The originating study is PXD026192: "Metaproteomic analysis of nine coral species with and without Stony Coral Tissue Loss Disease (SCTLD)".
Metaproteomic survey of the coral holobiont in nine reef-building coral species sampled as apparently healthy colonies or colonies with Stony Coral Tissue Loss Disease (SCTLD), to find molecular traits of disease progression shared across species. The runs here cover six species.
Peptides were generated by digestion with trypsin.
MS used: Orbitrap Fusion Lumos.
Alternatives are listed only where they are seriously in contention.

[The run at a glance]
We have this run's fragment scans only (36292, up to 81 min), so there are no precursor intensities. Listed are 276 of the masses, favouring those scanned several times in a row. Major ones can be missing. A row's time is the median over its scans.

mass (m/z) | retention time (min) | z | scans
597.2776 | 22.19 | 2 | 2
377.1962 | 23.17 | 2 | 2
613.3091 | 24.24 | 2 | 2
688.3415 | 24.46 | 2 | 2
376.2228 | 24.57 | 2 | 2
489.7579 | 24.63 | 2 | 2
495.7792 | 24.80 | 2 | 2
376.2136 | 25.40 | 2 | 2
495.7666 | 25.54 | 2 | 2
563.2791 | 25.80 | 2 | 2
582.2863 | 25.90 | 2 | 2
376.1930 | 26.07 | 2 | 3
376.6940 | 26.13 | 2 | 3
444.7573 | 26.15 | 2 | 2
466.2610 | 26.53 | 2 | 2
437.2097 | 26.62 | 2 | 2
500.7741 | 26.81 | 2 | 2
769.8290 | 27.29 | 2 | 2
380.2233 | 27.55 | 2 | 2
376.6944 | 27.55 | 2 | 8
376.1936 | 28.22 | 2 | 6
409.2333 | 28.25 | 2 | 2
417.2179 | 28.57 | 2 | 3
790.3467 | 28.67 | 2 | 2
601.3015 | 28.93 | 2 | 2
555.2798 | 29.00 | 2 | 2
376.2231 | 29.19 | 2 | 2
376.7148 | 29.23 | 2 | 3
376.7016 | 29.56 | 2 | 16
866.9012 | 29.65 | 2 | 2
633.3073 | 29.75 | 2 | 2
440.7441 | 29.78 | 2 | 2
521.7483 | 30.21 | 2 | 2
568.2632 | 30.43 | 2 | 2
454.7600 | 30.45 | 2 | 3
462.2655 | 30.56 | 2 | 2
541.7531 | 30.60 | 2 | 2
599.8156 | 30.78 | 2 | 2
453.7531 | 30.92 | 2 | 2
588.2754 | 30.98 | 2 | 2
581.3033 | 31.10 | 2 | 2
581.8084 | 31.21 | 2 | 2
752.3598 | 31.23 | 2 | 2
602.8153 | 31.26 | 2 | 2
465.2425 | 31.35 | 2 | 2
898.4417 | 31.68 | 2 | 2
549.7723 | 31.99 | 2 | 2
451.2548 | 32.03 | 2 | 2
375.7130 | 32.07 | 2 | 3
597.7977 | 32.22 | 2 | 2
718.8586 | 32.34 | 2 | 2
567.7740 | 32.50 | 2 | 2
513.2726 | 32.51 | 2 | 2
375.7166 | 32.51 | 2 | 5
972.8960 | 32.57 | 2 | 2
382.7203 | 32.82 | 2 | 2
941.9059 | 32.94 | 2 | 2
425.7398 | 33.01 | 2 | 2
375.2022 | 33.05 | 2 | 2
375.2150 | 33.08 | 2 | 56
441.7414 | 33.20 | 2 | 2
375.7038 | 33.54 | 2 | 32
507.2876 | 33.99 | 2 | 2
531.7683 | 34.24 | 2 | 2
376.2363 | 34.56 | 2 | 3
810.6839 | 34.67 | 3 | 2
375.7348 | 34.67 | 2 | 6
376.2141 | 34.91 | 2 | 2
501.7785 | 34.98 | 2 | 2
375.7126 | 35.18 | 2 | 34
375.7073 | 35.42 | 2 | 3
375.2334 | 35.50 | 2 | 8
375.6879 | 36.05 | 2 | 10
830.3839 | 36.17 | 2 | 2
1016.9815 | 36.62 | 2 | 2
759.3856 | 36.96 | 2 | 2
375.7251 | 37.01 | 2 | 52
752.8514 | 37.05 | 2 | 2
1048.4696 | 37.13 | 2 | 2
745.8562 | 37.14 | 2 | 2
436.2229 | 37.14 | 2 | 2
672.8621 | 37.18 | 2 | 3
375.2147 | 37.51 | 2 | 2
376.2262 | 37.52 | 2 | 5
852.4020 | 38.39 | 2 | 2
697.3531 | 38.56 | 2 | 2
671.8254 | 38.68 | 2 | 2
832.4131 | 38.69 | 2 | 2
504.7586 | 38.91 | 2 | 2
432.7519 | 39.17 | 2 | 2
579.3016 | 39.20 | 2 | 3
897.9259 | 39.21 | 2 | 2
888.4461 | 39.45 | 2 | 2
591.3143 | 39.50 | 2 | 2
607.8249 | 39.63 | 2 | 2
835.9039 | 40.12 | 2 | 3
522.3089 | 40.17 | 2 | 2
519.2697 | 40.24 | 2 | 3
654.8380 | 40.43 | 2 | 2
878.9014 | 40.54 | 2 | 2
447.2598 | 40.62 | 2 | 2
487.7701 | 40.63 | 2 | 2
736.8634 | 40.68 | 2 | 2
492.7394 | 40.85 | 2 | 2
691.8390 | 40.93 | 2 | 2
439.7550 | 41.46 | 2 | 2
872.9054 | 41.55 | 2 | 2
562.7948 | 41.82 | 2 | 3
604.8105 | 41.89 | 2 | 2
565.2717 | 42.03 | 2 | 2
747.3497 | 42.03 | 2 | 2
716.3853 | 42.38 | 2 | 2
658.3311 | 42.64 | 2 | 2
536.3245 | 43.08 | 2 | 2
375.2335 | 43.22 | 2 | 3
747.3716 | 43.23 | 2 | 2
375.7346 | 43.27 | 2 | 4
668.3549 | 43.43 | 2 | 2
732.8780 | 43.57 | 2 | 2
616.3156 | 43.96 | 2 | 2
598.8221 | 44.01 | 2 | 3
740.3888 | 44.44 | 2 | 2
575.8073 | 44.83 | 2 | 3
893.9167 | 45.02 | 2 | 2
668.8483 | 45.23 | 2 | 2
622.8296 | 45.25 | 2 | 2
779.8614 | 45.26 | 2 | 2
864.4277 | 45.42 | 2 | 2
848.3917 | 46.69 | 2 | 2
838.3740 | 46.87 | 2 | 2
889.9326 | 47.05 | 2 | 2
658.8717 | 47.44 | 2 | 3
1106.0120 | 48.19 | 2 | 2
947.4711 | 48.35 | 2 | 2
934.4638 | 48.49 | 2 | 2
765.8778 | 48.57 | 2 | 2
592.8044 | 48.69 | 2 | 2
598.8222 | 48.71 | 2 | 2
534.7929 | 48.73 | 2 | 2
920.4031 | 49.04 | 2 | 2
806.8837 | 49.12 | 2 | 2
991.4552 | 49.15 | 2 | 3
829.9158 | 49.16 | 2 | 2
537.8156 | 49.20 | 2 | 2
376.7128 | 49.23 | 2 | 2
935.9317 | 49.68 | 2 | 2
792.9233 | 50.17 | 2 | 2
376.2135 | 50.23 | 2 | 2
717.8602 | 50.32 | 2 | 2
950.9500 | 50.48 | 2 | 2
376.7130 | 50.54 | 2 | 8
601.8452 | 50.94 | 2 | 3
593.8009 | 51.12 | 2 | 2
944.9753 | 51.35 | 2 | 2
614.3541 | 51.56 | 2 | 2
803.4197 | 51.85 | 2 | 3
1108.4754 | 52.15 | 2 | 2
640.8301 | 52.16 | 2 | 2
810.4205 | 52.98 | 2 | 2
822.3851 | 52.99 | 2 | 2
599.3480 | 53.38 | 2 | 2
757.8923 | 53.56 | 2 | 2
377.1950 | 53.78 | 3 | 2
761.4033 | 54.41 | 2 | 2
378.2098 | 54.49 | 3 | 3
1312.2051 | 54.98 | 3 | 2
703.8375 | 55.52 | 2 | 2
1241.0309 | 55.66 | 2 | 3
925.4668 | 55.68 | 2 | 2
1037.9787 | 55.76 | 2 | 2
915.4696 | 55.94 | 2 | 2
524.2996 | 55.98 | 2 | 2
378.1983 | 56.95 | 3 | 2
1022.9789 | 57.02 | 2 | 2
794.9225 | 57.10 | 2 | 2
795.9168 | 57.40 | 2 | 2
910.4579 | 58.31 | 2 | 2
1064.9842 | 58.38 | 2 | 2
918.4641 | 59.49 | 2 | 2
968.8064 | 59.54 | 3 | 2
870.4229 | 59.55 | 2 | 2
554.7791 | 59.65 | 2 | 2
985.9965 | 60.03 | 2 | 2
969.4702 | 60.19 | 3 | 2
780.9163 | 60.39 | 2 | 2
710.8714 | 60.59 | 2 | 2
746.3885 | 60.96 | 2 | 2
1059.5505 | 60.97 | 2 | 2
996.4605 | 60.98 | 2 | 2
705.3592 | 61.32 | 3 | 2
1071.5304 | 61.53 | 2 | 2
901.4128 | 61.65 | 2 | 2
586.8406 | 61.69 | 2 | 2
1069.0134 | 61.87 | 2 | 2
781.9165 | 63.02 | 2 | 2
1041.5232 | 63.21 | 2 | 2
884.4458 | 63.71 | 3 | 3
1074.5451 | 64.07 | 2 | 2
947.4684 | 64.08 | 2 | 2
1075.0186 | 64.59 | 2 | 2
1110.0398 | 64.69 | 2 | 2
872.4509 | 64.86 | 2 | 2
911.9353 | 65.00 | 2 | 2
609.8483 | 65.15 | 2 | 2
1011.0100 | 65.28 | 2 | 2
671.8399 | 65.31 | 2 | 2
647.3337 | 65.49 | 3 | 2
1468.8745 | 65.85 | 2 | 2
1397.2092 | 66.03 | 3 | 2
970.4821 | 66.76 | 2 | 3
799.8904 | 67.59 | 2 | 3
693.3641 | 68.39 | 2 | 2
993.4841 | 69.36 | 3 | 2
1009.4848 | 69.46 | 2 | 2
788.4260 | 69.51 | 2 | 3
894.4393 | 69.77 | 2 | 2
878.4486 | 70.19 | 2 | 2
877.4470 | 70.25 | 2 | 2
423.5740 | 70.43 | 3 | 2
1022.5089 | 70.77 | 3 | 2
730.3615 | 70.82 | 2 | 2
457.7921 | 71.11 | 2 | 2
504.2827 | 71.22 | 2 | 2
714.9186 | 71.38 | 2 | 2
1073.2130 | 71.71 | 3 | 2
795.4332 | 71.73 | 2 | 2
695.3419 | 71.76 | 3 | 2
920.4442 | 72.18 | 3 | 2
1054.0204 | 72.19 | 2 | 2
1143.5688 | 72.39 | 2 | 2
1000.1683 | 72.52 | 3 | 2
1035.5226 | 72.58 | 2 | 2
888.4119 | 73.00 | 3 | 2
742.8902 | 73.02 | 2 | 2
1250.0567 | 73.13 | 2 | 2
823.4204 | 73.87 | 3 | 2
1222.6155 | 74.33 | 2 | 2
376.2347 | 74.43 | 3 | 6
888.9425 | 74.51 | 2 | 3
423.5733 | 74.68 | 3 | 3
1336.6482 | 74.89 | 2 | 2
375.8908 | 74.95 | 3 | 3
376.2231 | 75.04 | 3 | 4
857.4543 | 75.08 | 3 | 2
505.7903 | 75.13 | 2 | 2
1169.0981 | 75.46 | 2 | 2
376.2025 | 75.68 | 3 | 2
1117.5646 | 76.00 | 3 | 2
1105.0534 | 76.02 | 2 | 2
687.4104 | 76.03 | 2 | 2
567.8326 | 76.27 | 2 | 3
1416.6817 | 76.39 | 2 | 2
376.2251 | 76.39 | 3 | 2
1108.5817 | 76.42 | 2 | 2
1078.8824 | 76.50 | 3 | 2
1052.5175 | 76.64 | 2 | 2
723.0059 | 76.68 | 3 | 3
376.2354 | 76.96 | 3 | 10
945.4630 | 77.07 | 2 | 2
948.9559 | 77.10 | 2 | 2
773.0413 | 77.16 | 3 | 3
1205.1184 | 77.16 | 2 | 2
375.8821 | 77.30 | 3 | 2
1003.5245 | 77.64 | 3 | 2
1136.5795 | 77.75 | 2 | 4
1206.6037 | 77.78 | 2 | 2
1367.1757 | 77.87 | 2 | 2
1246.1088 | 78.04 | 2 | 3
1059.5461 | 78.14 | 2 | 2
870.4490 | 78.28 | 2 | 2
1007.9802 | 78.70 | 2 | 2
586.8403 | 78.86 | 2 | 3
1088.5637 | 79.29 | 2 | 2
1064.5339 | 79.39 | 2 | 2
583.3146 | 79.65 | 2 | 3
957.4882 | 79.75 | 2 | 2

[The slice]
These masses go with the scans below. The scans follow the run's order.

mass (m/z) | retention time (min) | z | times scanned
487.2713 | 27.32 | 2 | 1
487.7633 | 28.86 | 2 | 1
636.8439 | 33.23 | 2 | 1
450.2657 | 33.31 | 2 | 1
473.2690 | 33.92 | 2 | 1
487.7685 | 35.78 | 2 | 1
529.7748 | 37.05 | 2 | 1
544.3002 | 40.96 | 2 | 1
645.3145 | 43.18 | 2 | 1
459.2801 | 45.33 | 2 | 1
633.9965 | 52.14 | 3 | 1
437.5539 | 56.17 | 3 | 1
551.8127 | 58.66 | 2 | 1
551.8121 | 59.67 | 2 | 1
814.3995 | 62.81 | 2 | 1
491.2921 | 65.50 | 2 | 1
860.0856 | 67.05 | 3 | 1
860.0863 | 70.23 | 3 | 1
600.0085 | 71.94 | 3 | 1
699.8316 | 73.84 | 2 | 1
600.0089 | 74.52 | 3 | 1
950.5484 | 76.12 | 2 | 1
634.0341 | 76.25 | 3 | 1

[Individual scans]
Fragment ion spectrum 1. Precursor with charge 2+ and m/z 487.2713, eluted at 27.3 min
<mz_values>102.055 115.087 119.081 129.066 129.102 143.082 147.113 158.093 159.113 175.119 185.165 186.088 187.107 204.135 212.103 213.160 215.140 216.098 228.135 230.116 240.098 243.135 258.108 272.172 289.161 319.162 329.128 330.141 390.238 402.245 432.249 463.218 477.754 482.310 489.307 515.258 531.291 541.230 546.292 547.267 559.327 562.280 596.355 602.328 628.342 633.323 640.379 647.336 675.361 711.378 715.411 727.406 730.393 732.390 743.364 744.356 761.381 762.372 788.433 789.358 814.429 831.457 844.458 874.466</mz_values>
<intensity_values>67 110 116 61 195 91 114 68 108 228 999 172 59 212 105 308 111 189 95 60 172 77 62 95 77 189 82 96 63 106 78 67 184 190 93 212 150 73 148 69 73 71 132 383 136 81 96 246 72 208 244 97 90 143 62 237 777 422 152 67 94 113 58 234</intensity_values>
Explained peaks: 147.113: y1 +K, 204.135: y2 +G, 319.162: y3 +D, 432.249: y4 +I, 546.292: y5 +N, 647.336: y6 +T, 761.381: y7 +N, 874.466: y8 +L, 213.160: b2 +VL, 129.102: y1-H2O, 187.107: y2-NH3, 743.364: y7-H2O, 744.356: y7-NH3, 185.165: a2, 330.141: int(NTN)
Possible peptides: {"VLNTNIDGK": 0.99}

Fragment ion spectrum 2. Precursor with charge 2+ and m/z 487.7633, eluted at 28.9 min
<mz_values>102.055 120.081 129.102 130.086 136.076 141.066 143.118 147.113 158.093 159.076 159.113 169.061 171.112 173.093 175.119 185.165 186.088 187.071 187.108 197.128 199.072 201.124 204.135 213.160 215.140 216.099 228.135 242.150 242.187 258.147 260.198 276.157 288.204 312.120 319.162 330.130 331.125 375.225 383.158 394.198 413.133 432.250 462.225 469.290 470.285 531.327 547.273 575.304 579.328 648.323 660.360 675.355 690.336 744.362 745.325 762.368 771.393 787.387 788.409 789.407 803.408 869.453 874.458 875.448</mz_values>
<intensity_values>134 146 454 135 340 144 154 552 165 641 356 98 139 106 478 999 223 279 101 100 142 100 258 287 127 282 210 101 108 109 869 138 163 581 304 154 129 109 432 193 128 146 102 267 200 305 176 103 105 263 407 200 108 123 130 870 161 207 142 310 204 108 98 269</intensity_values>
Relative to scan 1, this peptide measures about 0.98 Da heavier. Recurring here: scan 1's b2, y1, y2, y3 and y4. Moved by the same mass: that scan's y5 to 547.273, y6 to 648.323, y7 to 762.368, y8 to 875.448.
Explained peaks: 147.113: y1 +K, 204.135: y2 +G, 319.162: y3 +D, 432.250: y4 +I, 547.273: y5 +N[Deamidated], 648.323: y6 +T, 762.368: y7 +N, 875.448: y8 +L, 213.160: b2 +VL, 771.393: b7, 129.102: y1-H2O, 130.086: y1-NH3, 187.108: y2-NH3, 744.362: y7-H2O, 185.165: a2, 331.125: int(NTN[Deamidated])
Possible peptides: {"VLNTN[Deamidated]IDGK": 0.99}

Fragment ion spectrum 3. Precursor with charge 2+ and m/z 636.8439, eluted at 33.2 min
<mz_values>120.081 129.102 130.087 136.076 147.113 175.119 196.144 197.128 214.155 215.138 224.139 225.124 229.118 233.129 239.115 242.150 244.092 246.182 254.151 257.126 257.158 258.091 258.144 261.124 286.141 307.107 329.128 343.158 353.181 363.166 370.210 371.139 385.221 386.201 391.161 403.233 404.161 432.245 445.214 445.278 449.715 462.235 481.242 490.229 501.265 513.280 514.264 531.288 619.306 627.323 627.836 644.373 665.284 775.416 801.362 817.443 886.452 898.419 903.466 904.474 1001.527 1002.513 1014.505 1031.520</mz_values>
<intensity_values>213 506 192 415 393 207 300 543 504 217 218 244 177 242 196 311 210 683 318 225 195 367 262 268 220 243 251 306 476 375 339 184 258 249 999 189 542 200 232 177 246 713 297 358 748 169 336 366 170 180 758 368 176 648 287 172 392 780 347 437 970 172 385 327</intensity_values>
Explained peaks: 147.113: y1 +K, 403.233: y3 +QQ, 531.288: y4 +Q, 644.373: y5 +L, 775.416: y6 +M, 903.466: y7 +Q, 1031.520: y8 +Q, 242.150: b2 +QL, 370.210: b3 +Q, 129.102: y1-H2O, 130.087: y1-NH3, 258.144: y2-NH3, 385.221: y3-H2O, 386.201: y3-NH3, 513.280: y4-H2O, 514.264: y4-NH3, 886.452: y7-NH3, 1014.505: y8-NH3, 224.139: b2-H2O, 225.124: b2-NH3, 353.181: b3-NH3, 481.242: b4-NH3, 214.155: a2, 627.836: prec-H2O++
Possible peptides: {"QLQQMLQQQK": 0.99}

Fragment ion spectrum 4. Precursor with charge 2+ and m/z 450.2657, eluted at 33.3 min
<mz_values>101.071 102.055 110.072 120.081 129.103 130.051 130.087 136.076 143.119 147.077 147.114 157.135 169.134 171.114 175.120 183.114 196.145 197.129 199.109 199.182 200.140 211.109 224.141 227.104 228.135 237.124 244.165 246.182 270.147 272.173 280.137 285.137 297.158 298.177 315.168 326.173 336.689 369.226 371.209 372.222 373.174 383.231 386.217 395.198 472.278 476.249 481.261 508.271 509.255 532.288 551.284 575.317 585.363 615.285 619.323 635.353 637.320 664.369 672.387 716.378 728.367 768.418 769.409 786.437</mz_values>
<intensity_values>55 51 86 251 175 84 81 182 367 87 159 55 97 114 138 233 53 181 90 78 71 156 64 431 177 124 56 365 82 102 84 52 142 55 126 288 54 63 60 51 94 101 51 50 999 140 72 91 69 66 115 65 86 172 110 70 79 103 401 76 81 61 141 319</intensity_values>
Explained peaks: 147.114: y1 +K, 246.182: y2 +V, 472.278: y4 +PE, 585.363: y5 +I, 786.437: y7 +NS, 228.135: b2 +IN, 315.168: b3 +S, 129.103: y1-H2O, 130.087: y1-NH3, 769.409: y7-NH3, 211.109: b2-NH3, 297.158: b3-H2O, 637.320: b6-NH3, 200.140: a2, 298.177: int(SIP), 326.173: int(PEV), 102.055: Imm-E
Possible peptides: {"INSIPEVK": 0.50, "INSLPEVK": 0.50}
The I/L forms fit the peaks equally well.

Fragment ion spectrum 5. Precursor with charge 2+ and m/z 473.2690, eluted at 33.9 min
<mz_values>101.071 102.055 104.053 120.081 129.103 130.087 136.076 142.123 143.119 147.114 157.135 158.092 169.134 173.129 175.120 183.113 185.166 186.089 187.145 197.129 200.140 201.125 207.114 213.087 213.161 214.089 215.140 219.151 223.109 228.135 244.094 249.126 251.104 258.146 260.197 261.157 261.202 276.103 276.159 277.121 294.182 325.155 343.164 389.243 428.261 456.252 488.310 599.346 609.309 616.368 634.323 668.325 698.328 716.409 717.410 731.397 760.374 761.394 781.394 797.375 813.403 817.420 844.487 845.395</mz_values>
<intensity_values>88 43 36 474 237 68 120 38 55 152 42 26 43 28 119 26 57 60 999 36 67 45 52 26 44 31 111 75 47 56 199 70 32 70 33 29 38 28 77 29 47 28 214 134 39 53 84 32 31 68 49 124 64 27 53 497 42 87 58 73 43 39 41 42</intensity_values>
Explained peaks: 147.114: y1 +K, 276.159: y2 +E, 389.243: y3 +L, 488.310: y4 +V, 616.368: y5 +Q, 731.397: y6 +D, 844.487: y7 +I, 215.140: b2 +TI, 129.103: y1-H2O, 130.087: y1-NH3, 258.146: y2-H2O, 599.346: y5-NH3, 197.129: b2-H2O, 187.145: a2, 185.166: int(VL-CO), 200.140: int(QV-CO), 213.161: int(VL), 228.135: int(QV), 244.094: int(DQ), 343.164: int(DQV), 101.071: Imm-Q, 102.055: Imm-E
Possible peptides: {"TIDQVLEK": 0.99}

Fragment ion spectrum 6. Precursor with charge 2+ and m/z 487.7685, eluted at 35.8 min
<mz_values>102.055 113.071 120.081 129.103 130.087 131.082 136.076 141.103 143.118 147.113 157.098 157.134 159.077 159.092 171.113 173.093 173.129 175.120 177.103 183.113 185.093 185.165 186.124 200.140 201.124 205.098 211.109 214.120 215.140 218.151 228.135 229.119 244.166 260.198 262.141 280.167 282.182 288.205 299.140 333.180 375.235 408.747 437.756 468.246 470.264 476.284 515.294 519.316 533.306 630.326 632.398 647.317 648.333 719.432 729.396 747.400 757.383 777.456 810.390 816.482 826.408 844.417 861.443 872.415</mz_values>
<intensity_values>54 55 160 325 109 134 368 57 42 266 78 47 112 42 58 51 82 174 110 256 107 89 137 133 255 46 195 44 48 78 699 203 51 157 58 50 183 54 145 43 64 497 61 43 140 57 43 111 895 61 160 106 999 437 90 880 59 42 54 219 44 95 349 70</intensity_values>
Explained peaks: 175.120: y1 +R, 288.205: y2 +L, 375.235: y3 +S, 476.284: y4 +T, 533.306: y5 +G, 648.333: y6 +D, 747.400: y7 +V, 861.443: y8 +N, 228.135: b2 +LN, 515.294: y5-H2O, 630.326: y6-H2O, 729.396: y7-H2O, 844.417: y8-NH3, 211.109: b2-NH3, 200.140: a2, 131.082: int(GT-CO), 159.077: int(GT), 173.129: int(SL-CO), 183.113: int(SL-H2O), 186.124: int(NV-CO), 201.124: int(SL), 214.120: int(NV)
Possible peptides: {"LNVDGTSLR": 0.99}

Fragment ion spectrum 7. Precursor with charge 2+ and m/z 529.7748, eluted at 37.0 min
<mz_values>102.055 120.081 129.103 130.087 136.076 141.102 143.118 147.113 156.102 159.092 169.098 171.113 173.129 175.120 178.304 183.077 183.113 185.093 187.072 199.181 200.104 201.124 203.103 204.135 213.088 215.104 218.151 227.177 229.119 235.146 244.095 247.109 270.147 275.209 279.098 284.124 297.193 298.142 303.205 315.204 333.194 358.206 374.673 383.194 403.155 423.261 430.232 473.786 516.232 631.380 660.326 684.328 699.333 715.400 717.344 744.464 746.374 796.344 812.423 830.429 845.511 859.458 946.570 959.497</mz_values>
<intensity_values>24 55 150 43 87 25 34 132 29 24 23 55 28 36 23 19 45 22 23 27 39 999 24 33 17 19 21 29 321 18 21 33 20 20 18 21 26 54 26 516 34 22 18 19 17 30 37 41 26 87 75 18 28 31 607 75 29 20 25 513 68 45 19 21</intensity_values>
Explained peaks: 147.113: y1 +K, 218.151: y2 +A, 315.204: y3 +P, 430.232: y4 +D, 660.326: y6 +ET, 717.344: y7 +G, 830.429: y8 +L, 229.119: b2 +DI, 129.103: y1-H2O, 130.087: y1-NH3, 297.193: y3-H2O, 699.333: y7-H2O, 812.423: y8-H2O, 201.124: a2, 141.102: int(PA-CO), 143.118: int(LG-CO), 169.098: int(PA), 171.113: int(LG), 185.093: int(DP-CO), 187.072: int(GE), 199.181: int(IL-CO), 213.088: int(DP), 227.177: int(IL), 284.124: int(DPA), 102.055: Imm-E
Possible peptides: {"DILGETDPAK": 0.99}

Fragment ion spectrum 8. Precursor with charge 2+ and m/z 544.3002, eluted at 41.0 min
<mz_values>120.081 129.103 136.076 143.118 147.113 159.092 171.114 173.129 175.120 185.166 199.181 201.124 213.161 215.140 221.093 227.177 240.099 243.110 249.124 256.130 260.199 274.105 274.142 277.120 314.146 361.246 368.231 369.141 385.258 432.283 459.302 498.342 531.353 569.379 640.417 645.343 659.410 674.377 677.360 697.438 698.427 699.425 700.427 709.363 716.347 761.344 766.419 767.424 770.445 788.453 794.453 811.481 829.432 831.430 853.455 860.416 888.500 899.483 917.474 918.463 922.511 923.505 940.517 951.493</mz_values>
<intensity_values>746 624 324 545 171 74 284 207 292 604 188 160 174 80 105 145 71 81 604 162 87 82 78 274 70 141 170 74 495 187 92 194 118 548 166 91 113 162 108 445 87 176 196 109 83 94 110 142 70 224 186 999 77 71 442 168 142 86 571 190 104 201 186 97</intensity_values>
Explained peaks: 175.120: y1 +R, 385.258: y3 +PI, 498.342: y4 +I, 569.379: y5 +A, 640.417: y6 +A, 697.438: y7 +G, 811.481: y8 +N, 940.517: y9 +E, 277.120: b2 +FE, 368.231: y3-NH3, 794.453: y8-NH3, 922.511: y9-H2O, 923.505: y9-NH3, 249.124: a2, 243.110: int(NGA), 314.146: int(NGAA), 120.081: Imm-F
Possible peptides: {"FENGAAIPIR": 0.99}

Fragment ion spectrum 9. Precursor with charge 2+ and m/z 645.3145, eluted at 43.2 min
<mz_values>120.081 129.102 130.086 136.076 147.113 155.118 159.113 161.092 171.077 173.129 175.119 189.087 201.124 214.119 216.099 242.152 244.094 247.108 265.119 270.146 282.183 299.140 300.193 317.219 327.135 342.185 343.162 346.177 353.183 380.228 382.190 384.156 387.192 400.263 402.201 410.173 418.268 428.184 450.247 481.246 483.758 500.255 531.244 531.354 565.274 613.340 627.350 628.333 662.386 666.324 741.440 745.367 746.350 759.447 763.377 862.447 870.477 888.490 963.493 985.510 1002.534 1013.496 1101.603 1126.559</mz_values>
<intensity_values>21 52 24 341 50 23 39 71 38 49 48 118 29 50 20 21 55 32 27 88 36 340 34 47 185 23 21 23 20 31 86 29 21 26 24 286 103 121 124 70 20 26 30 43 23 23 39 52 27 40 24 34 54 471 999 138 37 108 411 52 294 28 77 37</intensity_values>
Explained peaks: 175.119: y1 +R, 450.247: y3 +QF, 565.274: y4 +D, 666.324: y5 +T, 763.377: y6 +P, 382.190: y6++, 862.447: y7 +V, 963.493: y8 +T, 1126.559: y9 +Y, 327.135: b2 +YY, 428.184: b3 +T, 745.367: y6-H2O, 746.350: y6-NH3, 410.173: b3-H2O, 299.140: a2, 173.129: int(TV-CO), 201.124: int(TV), 216.099: int(DQ-CO), 244.094: int(DQ), 247.108: int(YT-H2O), 265.119: int(YT), 120.081: Imm-F, 136.076: Imm-Y
Possible peptides: {"YYTVPTDQFR": 0.99}

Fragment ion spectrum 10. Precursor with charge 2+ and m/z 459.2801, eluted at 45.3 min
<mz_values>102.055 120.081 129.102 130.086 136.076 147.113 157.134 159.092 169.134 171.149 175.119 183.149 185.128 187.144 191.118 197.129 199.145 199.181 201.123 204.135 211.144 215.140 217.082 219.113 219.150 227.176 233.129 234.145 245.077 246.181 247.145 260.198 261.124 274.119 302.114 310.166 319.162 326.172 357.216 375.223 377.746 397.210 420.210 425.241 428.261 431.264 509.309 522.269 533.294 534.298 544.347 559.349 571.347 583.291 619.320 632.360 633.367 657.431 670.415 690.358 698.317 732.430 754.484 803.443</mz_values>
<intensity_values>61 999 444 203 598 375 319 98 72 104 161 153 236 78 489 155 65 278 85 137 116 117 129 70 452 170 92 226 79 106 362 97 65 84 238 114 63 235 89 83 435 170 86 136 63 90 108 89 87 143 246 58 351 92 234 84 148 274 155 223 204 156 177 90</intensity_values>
Explained peaks: 147.113: y1 +K, 246.181: y2 +V, 431.264: y4 +NA, 544.347: y5 +I, 657.431: y6 +L, 754.484: y7 +P, 377.746: y7++, 261.124: b2 +YP, 129.102: y1-H2O, 130.086: y1-NH3, 233.129: a2, 509.309: int(PLINA), 136.076: Imm-Y
Possible peptides: {"YPLINAVK": 0.99}

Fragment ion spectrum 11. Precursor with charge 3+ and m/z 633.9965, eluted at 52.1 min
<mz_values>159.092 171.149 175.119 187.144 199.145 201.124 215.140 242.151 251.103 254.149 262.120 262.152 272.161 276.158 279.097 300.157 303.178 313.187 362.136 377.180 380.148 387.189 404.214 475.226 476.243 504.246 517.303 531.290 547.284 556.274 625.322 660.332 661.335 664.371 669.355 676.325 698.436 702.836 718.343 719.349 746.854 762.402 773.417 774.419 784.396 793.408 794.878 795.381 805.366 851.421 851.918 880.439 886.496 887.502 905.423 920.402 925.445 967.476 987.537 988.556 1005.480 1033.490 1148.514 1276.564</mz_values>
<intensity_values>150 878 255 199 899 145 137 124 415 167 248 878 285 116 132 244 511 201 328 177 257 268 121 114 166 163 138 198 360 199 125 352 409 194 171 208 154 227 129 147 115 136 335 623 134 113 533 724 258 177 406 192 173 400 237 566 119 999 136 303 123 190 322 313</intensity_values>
Explained peaks: 175.119: y1 +R, 262.152: y2 +S, 377.180: y3 +D, 476.243: y4 +V, 547.284: y5 +A, 676.325: y6 +E, 920.402: y8 +ED, 1033.490: y9 +I, 1148.514: y10 +D, 1276.564: y11 +Q, 702.836: y12++ +K, 794.878: y14++ +PS, 851.421: y15++ +L, 199.145: b2 +VV, 762.402: b14++, 171.149: a2, 300.157: int(EAV), 313.187: int(PSK), 556.274: int(PSKQD), 669.355: int(PSKQDI), 795.381: y14++ 13C
Possible peptides: {"VVLPSKQDIEDEAVDSR": 0.98}

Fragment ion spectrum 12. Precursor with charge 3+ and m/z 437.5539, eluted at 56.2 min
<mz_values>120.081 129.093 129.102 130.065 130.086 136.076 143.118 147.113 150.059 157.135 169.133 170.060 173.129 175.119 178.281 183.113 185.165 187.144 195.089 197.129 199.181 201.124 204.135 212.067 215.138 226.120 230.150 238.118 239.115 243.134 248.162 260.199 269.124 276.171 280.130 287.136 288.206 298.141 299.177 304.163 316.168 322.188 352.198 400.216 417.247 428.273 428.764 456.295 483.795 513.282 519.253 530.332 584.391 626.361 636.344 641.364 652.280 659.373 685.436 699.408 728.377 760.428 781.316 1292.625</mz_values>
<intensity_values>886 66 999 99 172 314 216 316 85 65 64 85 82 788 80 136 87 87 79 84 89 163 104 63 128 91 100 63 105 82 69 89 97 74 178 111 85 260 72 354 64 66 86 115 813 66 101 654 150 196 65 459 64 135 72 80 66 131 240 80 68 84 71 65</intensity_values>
Explained peaks: 175.119: y1 +R, 304.163: y2 +E, 417.247: y3 +I, 530.332: y4 +L, 659.373: y5 +E, 276.171: b2 +FK, 652.280: b5 +DM[Oxidation]N, 781.316: b6 +E, 287.136: y2-NH3, 400.216: y3-NH3, 641.364: y5-H2O, 120.081: Imm-F
Possible peptides: {"FKDM[Oxidation]NELIER": 0.98}

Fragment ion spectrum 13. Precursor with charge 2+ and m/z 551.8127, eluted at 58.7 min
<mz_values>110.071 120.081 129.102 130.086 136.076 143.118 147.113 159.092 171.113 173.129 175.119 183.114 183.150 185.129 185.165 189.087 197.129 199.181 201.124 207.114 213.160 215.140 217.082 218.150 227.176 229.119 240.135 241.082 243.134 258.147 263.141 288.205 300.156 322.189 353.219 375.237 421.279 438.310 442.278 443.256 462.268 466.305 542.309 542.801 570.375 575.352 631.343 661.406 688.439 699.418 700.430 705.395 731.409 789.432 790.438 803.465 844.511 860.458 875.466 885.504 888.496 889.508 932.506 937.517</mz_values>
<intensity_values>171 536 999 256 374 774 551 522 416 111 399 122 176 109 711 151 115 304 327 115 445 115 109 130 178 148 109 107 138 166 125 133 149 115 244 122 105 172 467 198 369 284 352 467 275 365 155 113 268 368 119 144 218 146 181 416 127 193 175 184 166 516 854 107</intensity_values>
Explained peaks: 175.119: y1 +R, 288.205: y2 +L, 375.237: y3 +S, 462.268: y4 +S, 575.352: y5 +L, 688.439: y6 +L, 803.465: y7 +D, 932.506: y8 +E, 171.113: b2 +AV, 300.156: b3 +E, 143.118: a2, 542.801: prec-H2O++
Possible peptides: {"AVEDLLSSLR": 0.99}

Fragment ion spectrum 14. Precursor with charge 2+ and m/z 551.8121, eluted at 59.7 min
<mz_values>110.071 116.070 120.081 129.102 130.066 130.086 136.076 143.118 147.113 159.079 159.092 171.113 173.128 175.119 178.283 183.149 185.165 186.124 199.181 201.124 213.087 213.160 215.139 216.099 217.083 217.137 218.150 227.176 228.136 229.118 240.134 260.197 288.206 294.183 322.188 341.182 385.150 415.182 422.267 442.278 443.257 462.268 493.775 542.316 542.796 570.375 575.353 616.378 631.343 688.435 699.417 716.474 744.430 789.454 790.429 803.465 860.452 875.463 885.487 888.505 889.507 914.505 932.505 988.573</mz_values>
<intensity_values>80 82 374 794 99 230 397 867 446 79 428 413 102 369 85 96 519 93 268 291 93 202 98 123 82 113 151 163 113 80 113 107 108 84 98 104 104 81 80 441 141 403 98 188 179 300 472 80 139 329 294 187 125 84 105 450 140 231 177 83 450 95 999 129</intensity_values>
The same precursor as scan 13. Shared peaks include scan 13's b2, y1, y2, y4, y5, y6, y7 and y8.
Explained peaks: 175.119: y1 +R, 288.206: y2 +L, 462.268: y4 +SS, 575.353: y5 +L, 688.435: y6 +L, 803.465: y7 +D, 932.505: y8 +E, 171.113: b2 +AV, 415.182: b4 +ED, 143.118: a2
Possible peptides: {"AVEDLLSSLR": 0.99}

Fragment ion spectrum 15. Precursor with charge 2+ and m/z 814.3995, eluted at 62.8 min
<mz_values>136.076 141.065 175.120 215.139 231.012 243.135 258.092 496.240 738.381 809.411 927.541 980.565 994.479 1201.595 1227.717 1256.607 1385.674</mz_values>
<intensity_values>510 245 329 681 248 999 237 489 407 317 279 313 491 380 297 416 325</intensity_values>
Explained peaks: 496.240: y4, 738.381: y6 +LE, 809.411: y7 +A, 994.479: y9 +NA, 1256.607: y11 +YV, 1385.674: y12 +E, 243.135: b2 +IE, 1201.595: b11-H2O, 215.139: a2, 136.076: Imm-Y
Possible peptides: {"IEEYVNAALESFDK": 0.90}

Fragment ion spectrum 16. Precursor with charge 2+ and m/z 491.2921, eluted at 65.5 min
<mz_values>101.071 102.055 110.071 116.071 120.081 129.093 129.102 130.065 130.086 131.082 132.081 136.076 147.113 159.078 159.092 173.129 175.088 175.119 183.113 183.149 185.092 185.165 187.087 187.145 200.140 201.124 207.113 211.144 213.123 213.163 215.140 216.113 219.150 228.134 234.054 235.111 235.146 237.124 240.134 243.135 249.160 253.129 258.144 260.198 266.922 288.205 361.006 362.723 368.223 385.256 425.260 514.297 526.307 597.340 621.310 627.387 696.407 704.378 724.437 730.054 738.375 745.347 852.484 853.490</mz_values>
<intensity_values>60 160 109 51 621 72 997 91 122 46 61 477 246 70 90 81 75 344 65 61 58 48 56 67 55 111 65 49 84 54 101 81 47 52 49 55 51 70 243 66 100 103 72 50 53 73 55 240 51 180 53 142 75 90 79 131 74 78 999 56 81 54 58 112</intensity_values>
Explained peaks: 175.119: y1 +R, 288.205: y2 +L, 385.256: y3 +P, 514.297: y4 +E, 627.387: y5 +L, 724.437: y6 +P, 362.723: y6++, 853.490: y7 +E, 258.144: b2 +KE, 368.223: y3-NH3, 240.134: b2-H2O, 102.055: Imm-E
Possible peptides: {"KEPLEPLR": 0.99}

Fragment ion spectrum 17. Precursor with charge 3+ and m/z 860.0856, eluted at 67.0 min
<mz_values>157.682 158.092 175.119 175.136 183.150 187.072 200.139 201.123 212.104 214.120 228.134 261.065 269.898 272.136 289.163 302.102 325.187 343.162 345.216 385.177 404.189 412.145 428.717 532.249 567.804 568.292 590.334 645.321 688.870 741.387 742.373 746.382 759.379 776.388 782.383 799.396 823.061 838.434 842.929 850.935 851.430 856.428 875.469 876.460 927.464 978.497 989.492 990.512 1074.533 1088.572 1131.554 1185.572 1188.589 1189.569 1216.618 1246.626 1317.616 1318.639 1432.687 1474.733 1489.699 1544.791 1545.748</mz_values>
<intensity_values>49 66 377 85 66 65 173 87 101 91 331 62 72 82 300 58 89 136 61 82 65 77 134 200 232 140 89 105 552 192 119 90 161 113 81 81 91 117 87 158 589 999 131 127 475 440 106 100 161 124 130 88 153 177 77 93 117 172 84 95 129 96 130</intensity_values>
Explained peaks: 175.119: y1 +R, 289.163: y2 +N, 404.189: y3 +D, 532.249: y4 +Q, 759.379: y6 +NI, 856.428: y7 +P, 428.717: y7++, 927.464: y8 +A, 1074.533: y9 +F, 1131.554: y10 +G, 1188.589: y11 +G, 1317.616: y12 +E, 158.092: y1-NH3, 272.136: y2-NH3, 325.187: int(PNI)
Possible peptides: {"EKYGIDAVNVGDEGGFAPNIQDNR": 0.90}

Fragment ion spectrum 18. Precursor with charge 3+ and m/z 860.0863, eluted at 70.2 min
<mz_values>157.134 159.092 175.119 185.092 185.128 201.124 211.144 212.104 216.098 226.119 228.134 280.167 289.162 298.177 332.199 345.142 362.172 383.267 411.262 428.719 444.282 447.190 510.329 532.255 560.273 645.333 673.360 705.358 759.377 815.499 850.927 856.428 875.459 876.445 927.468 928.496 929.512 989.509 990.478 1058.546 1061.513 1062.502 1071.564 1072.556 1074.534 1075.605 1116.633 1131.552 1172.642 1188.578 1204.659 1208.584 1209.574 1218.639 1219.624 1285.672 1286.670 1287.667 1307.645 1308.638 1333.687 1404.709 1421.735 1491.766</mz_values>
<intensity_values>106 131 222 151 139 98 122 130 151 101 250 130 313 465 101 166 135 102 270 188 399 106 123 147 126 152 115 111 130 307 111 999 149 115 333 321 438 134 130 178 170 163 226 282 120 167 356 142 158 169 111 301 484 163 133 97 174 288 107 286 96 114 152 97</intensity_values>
Same precursor as scan 17, but 3 min later. The peaks in common include scan 17's y4, y6, y7, y7++, y8, y9, y10 and y11.
Explained peaks: 175.119: y1 +R, 289.162: y2 +N, 532.255: y4 +QD, 645.333: y5 +I, 759.377: y6 +N, 856.428: y7 +P, 428.719: y7++, 927.468: y8 +A, 1074.534: y9 +F, 1131.552: y10 +G, 1188.578: y11 +G, 876.445: b8
Possible peptides: {"EKYGIDAVNVGDEGGFAPNIQDNR": 0.90}

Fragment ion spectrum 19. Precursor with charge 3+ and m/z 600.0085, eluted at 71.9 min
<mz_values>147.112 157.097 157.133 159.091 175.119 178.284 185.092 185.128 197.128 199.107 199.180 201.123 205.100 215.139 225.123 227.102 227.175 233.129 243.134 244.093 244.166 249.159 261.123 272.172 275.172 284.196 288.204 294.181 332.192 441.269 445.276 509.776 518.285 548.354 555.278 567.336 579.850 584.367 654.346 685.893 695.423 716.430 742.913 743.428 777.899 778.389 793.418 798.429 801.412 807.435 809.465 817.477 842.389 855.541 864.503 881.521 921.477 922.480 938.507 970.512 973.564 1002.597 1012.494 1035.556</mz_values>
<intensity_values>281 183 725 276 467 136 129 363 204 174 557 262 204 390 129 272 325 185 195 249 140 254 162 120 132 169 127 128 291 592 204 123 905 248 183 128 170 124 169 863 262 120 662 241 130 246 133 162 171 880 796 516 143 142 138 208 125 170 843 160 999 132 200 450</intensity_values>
Explained peaks: 147.112: y1 +K, 275.172: y3 +GA, 332.192: y4 +G, 445.276: y5 +L, 1002.597: y10, 579.850: y11++ +R, 685.893: y13++ +PD, 201.123: y2-NH3
Possible peptides: {"AVEKPDRPYLAILGGAK": 0.70}

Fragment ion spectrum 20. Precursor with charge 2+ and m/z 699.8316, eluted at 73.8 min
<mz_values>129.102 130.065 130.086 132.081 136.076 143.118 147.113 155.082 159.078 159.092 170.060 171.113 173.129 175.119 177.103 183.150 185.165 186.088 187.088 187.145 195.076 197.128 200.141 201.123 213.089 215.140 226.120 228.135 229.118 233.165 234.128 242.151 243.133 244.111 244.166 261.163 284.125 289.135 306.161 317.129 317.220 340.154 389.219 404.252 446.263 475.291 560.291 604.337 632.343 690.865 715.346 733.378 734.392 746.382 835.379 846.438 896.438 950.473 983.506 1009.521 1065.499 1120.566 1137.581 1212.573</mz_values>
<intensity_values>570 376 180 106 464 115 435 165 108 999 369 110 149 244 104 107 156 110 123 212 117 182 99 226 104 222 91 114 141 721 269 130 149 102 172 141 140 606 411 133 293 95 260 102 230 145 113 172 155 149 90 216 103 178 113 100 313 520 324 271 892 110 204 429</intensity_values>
Explained peaks: 147.113: y1 +K, 317.220: y3 +GL, 446.263: y4 +E, 632.343: y5 +W, 746.382: y6 +N, 950.473: y8 +GF, 1065.499: y9 +D, 1212.573: y10 +F, 129.102: y1-H2O, 130.086: y1-NH3, 306.161: a2, 159.092: Imm-W
Possible peptides: {"WFDGFNWEGLK": 0.99}

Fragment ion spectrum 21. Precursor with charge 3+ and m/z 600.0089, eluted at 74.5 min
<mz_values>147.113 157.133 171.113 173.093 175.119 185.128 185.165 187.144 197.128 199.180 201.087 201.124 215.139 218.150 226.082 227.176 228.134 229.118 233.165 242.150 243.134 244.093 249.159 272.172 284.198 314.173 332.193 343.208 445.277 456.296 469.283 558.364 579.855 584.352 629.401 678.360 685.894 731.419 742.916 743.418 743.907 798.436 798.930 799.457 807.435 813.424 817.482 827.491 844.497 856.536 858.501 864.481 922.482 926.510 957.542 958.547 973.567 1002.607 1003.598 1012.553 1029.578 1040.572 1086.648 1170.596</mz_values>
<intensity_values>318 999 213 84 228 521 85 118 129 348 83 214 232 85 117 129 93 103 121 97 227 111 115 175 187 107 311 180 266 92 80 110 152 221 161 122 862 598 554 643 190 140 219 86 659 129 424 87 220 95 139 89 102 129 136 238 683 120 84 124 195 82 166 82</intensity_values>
Explained peaks: 147.113: y1 +K, 218.150: y2 +A, 332.193: y4 +GG, 445.277: y5 +L, 558.364: y6 +I, 629.401: y7 +A, 1002.607: y10 +PYL, 579.855: y11++ +R, 685.894: y13++ +PD, 171.113: b2 +AV, 201.124: y2-NH3
Possible peptides: {"AVEKPDRPYLAILGGAK": 0.99}

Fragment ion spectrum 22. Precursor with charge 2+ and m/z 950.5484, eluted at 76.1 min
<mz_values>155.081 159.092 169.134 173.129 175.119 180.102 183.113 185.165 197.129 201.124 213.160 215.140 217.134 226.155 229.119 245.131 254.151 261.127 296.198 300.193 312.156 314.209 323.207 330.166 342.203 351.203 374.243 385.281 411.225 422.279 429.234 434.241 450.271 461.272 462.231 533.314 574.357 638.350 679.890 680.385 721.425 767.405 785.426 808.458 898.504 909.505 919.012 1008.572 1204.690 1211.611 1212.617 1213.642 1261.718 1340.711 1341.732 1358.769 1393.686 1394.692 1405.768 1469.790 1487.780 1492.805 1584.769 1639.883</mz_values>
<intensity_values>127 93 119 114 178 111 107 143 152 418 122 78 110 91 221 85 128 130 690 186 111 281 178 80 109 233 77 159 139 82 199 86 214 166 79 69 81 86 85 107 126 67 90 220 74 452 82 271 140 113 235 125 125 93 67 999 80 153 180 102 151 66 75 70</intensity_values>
Explained peaks: 374.243: y3 +NLK, 461.272: y4 +S, 574.357: y5 +I, 721.425: y6 +F, 808.458: y7 +S, 909.505: y8 +T, 1008.572: y9 +V, 1204.690: y11 +PV, 1261.718: y12 +G, 1358.769: y13 +P, 679.890: y13++, 201.124: b2 +IS, 314.209: b3 +L, 1341.732: y13-NH3, 1469.790: y14-H2O, 785.426: y15-NH3++, 183.113: b2-H2O, 296.198: b3-H2O, 173.129: a2, 155.081: int(PG), 169.134: int(PV-CO), 185.165: int(LV-CO), 197.129: int(PV), 213.160: int(LV), 229.119: int(VE), 254.151: int(GPV), 300.193: int(SLV), 342.203: int(LVE), 351.203: int(PGPV), 429.234: int(SLVE), 450.271: int(PGPVV)
Possible peptides: {"ISLVEPGPVVTSFISNLK": 0.99}

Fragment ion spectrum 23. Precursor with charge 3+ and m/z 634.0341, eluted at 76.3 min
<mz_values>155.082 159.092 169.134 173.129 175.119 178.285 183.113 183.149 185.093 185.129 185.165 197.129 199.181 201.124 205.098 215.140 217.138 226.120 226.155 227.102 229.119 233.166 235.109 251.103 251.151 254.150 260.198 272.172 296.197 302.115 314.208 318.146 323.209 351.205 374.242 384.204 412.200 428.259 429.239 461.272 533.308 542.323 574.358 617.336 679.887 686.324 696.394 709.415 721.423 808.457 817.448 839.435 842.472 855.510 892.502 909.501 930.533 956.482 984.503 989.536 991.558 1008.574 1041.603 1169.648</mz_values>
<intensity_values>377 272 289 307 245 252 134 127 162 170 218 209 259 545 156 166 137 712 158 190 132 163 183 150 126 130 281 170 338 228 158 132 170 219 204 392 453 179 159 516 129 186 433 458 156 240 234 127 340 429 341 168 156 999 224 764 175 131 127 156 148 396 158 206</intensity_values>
The same neutral mass as scan 22, at another charge and at about the same time. Recurring here: scan 22's y3, y4, y5, y6, y7, y8, y9 and y13++.
Explained peaks: 260.198: y2 +LK, 374.242: y3 +N, 461.272: y4 +S, 574.358: y5 +I, 721.423: y6 +F, 808.457: y7 +S, 909.501: y8 +T, 1008.574: y9 +V, 679.887: y13++, 201.124: b2 +IS, 314.208: b3 +L, 542.323: b5 +VE, 696.394: b7 +PG, 991.558: y9-NH3, 183.113: b2-H2O, 296.197: b3-H2O, 173.129: a2, 254.150: int(GPV), 351.205: int(PGPV)
Possible peptides: {"ISLVEPGPVVTSFISNLK": 0.99}

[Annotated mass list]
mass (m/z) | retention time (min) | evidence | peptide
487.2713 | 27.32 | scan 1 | VLNTNIDGK
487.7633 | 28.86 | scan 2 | VLNTN[Deamidated]IDGK
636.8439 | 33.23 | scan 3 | QLQQMLQQQK
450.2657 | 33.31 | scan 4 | INSIPEVK (I or L uncertain)
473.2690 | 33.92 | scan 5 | TIDQVLEK
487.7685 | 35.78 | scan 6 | LNVDGTSLR
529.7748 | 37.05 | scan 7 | DILGETDPAK
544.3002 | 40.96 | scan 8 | FENGAAIPIR
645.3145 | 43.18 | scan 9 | YYTVPTDQFR
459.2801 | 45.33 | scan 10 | YPLINAVK
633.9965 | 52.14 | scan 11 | VVLPSKQDIEDEAVDSR
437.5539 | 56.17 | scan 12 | FKDM[Oxidation]NELIER
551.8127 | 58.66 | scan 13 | AVEDLLSSLR
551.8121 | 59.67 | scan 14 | AVEDLLSSLR
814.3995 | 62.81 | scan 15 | IEEYVNAALESFDK
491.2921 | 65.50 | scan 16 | KEPLEPLR
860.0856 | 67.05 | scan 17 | EKYGIDAVNVGDEGGFAPNIQDNR
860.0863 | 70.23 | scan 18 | EKYGIDAVNVGDEGGFAPNIQDNR
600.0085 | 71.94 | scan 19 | AVEKPDRPYLAILGGAK (uncertain)
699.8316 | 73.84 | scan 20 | WFDGFNWEGLK
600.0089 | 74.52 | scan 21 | AVEKPDRPYLAILGGAK
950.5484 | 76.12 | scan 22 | ISLVEPGPVVTSFISNLK
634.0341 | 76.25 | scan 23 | ISLVEPGPVVTSFISNLK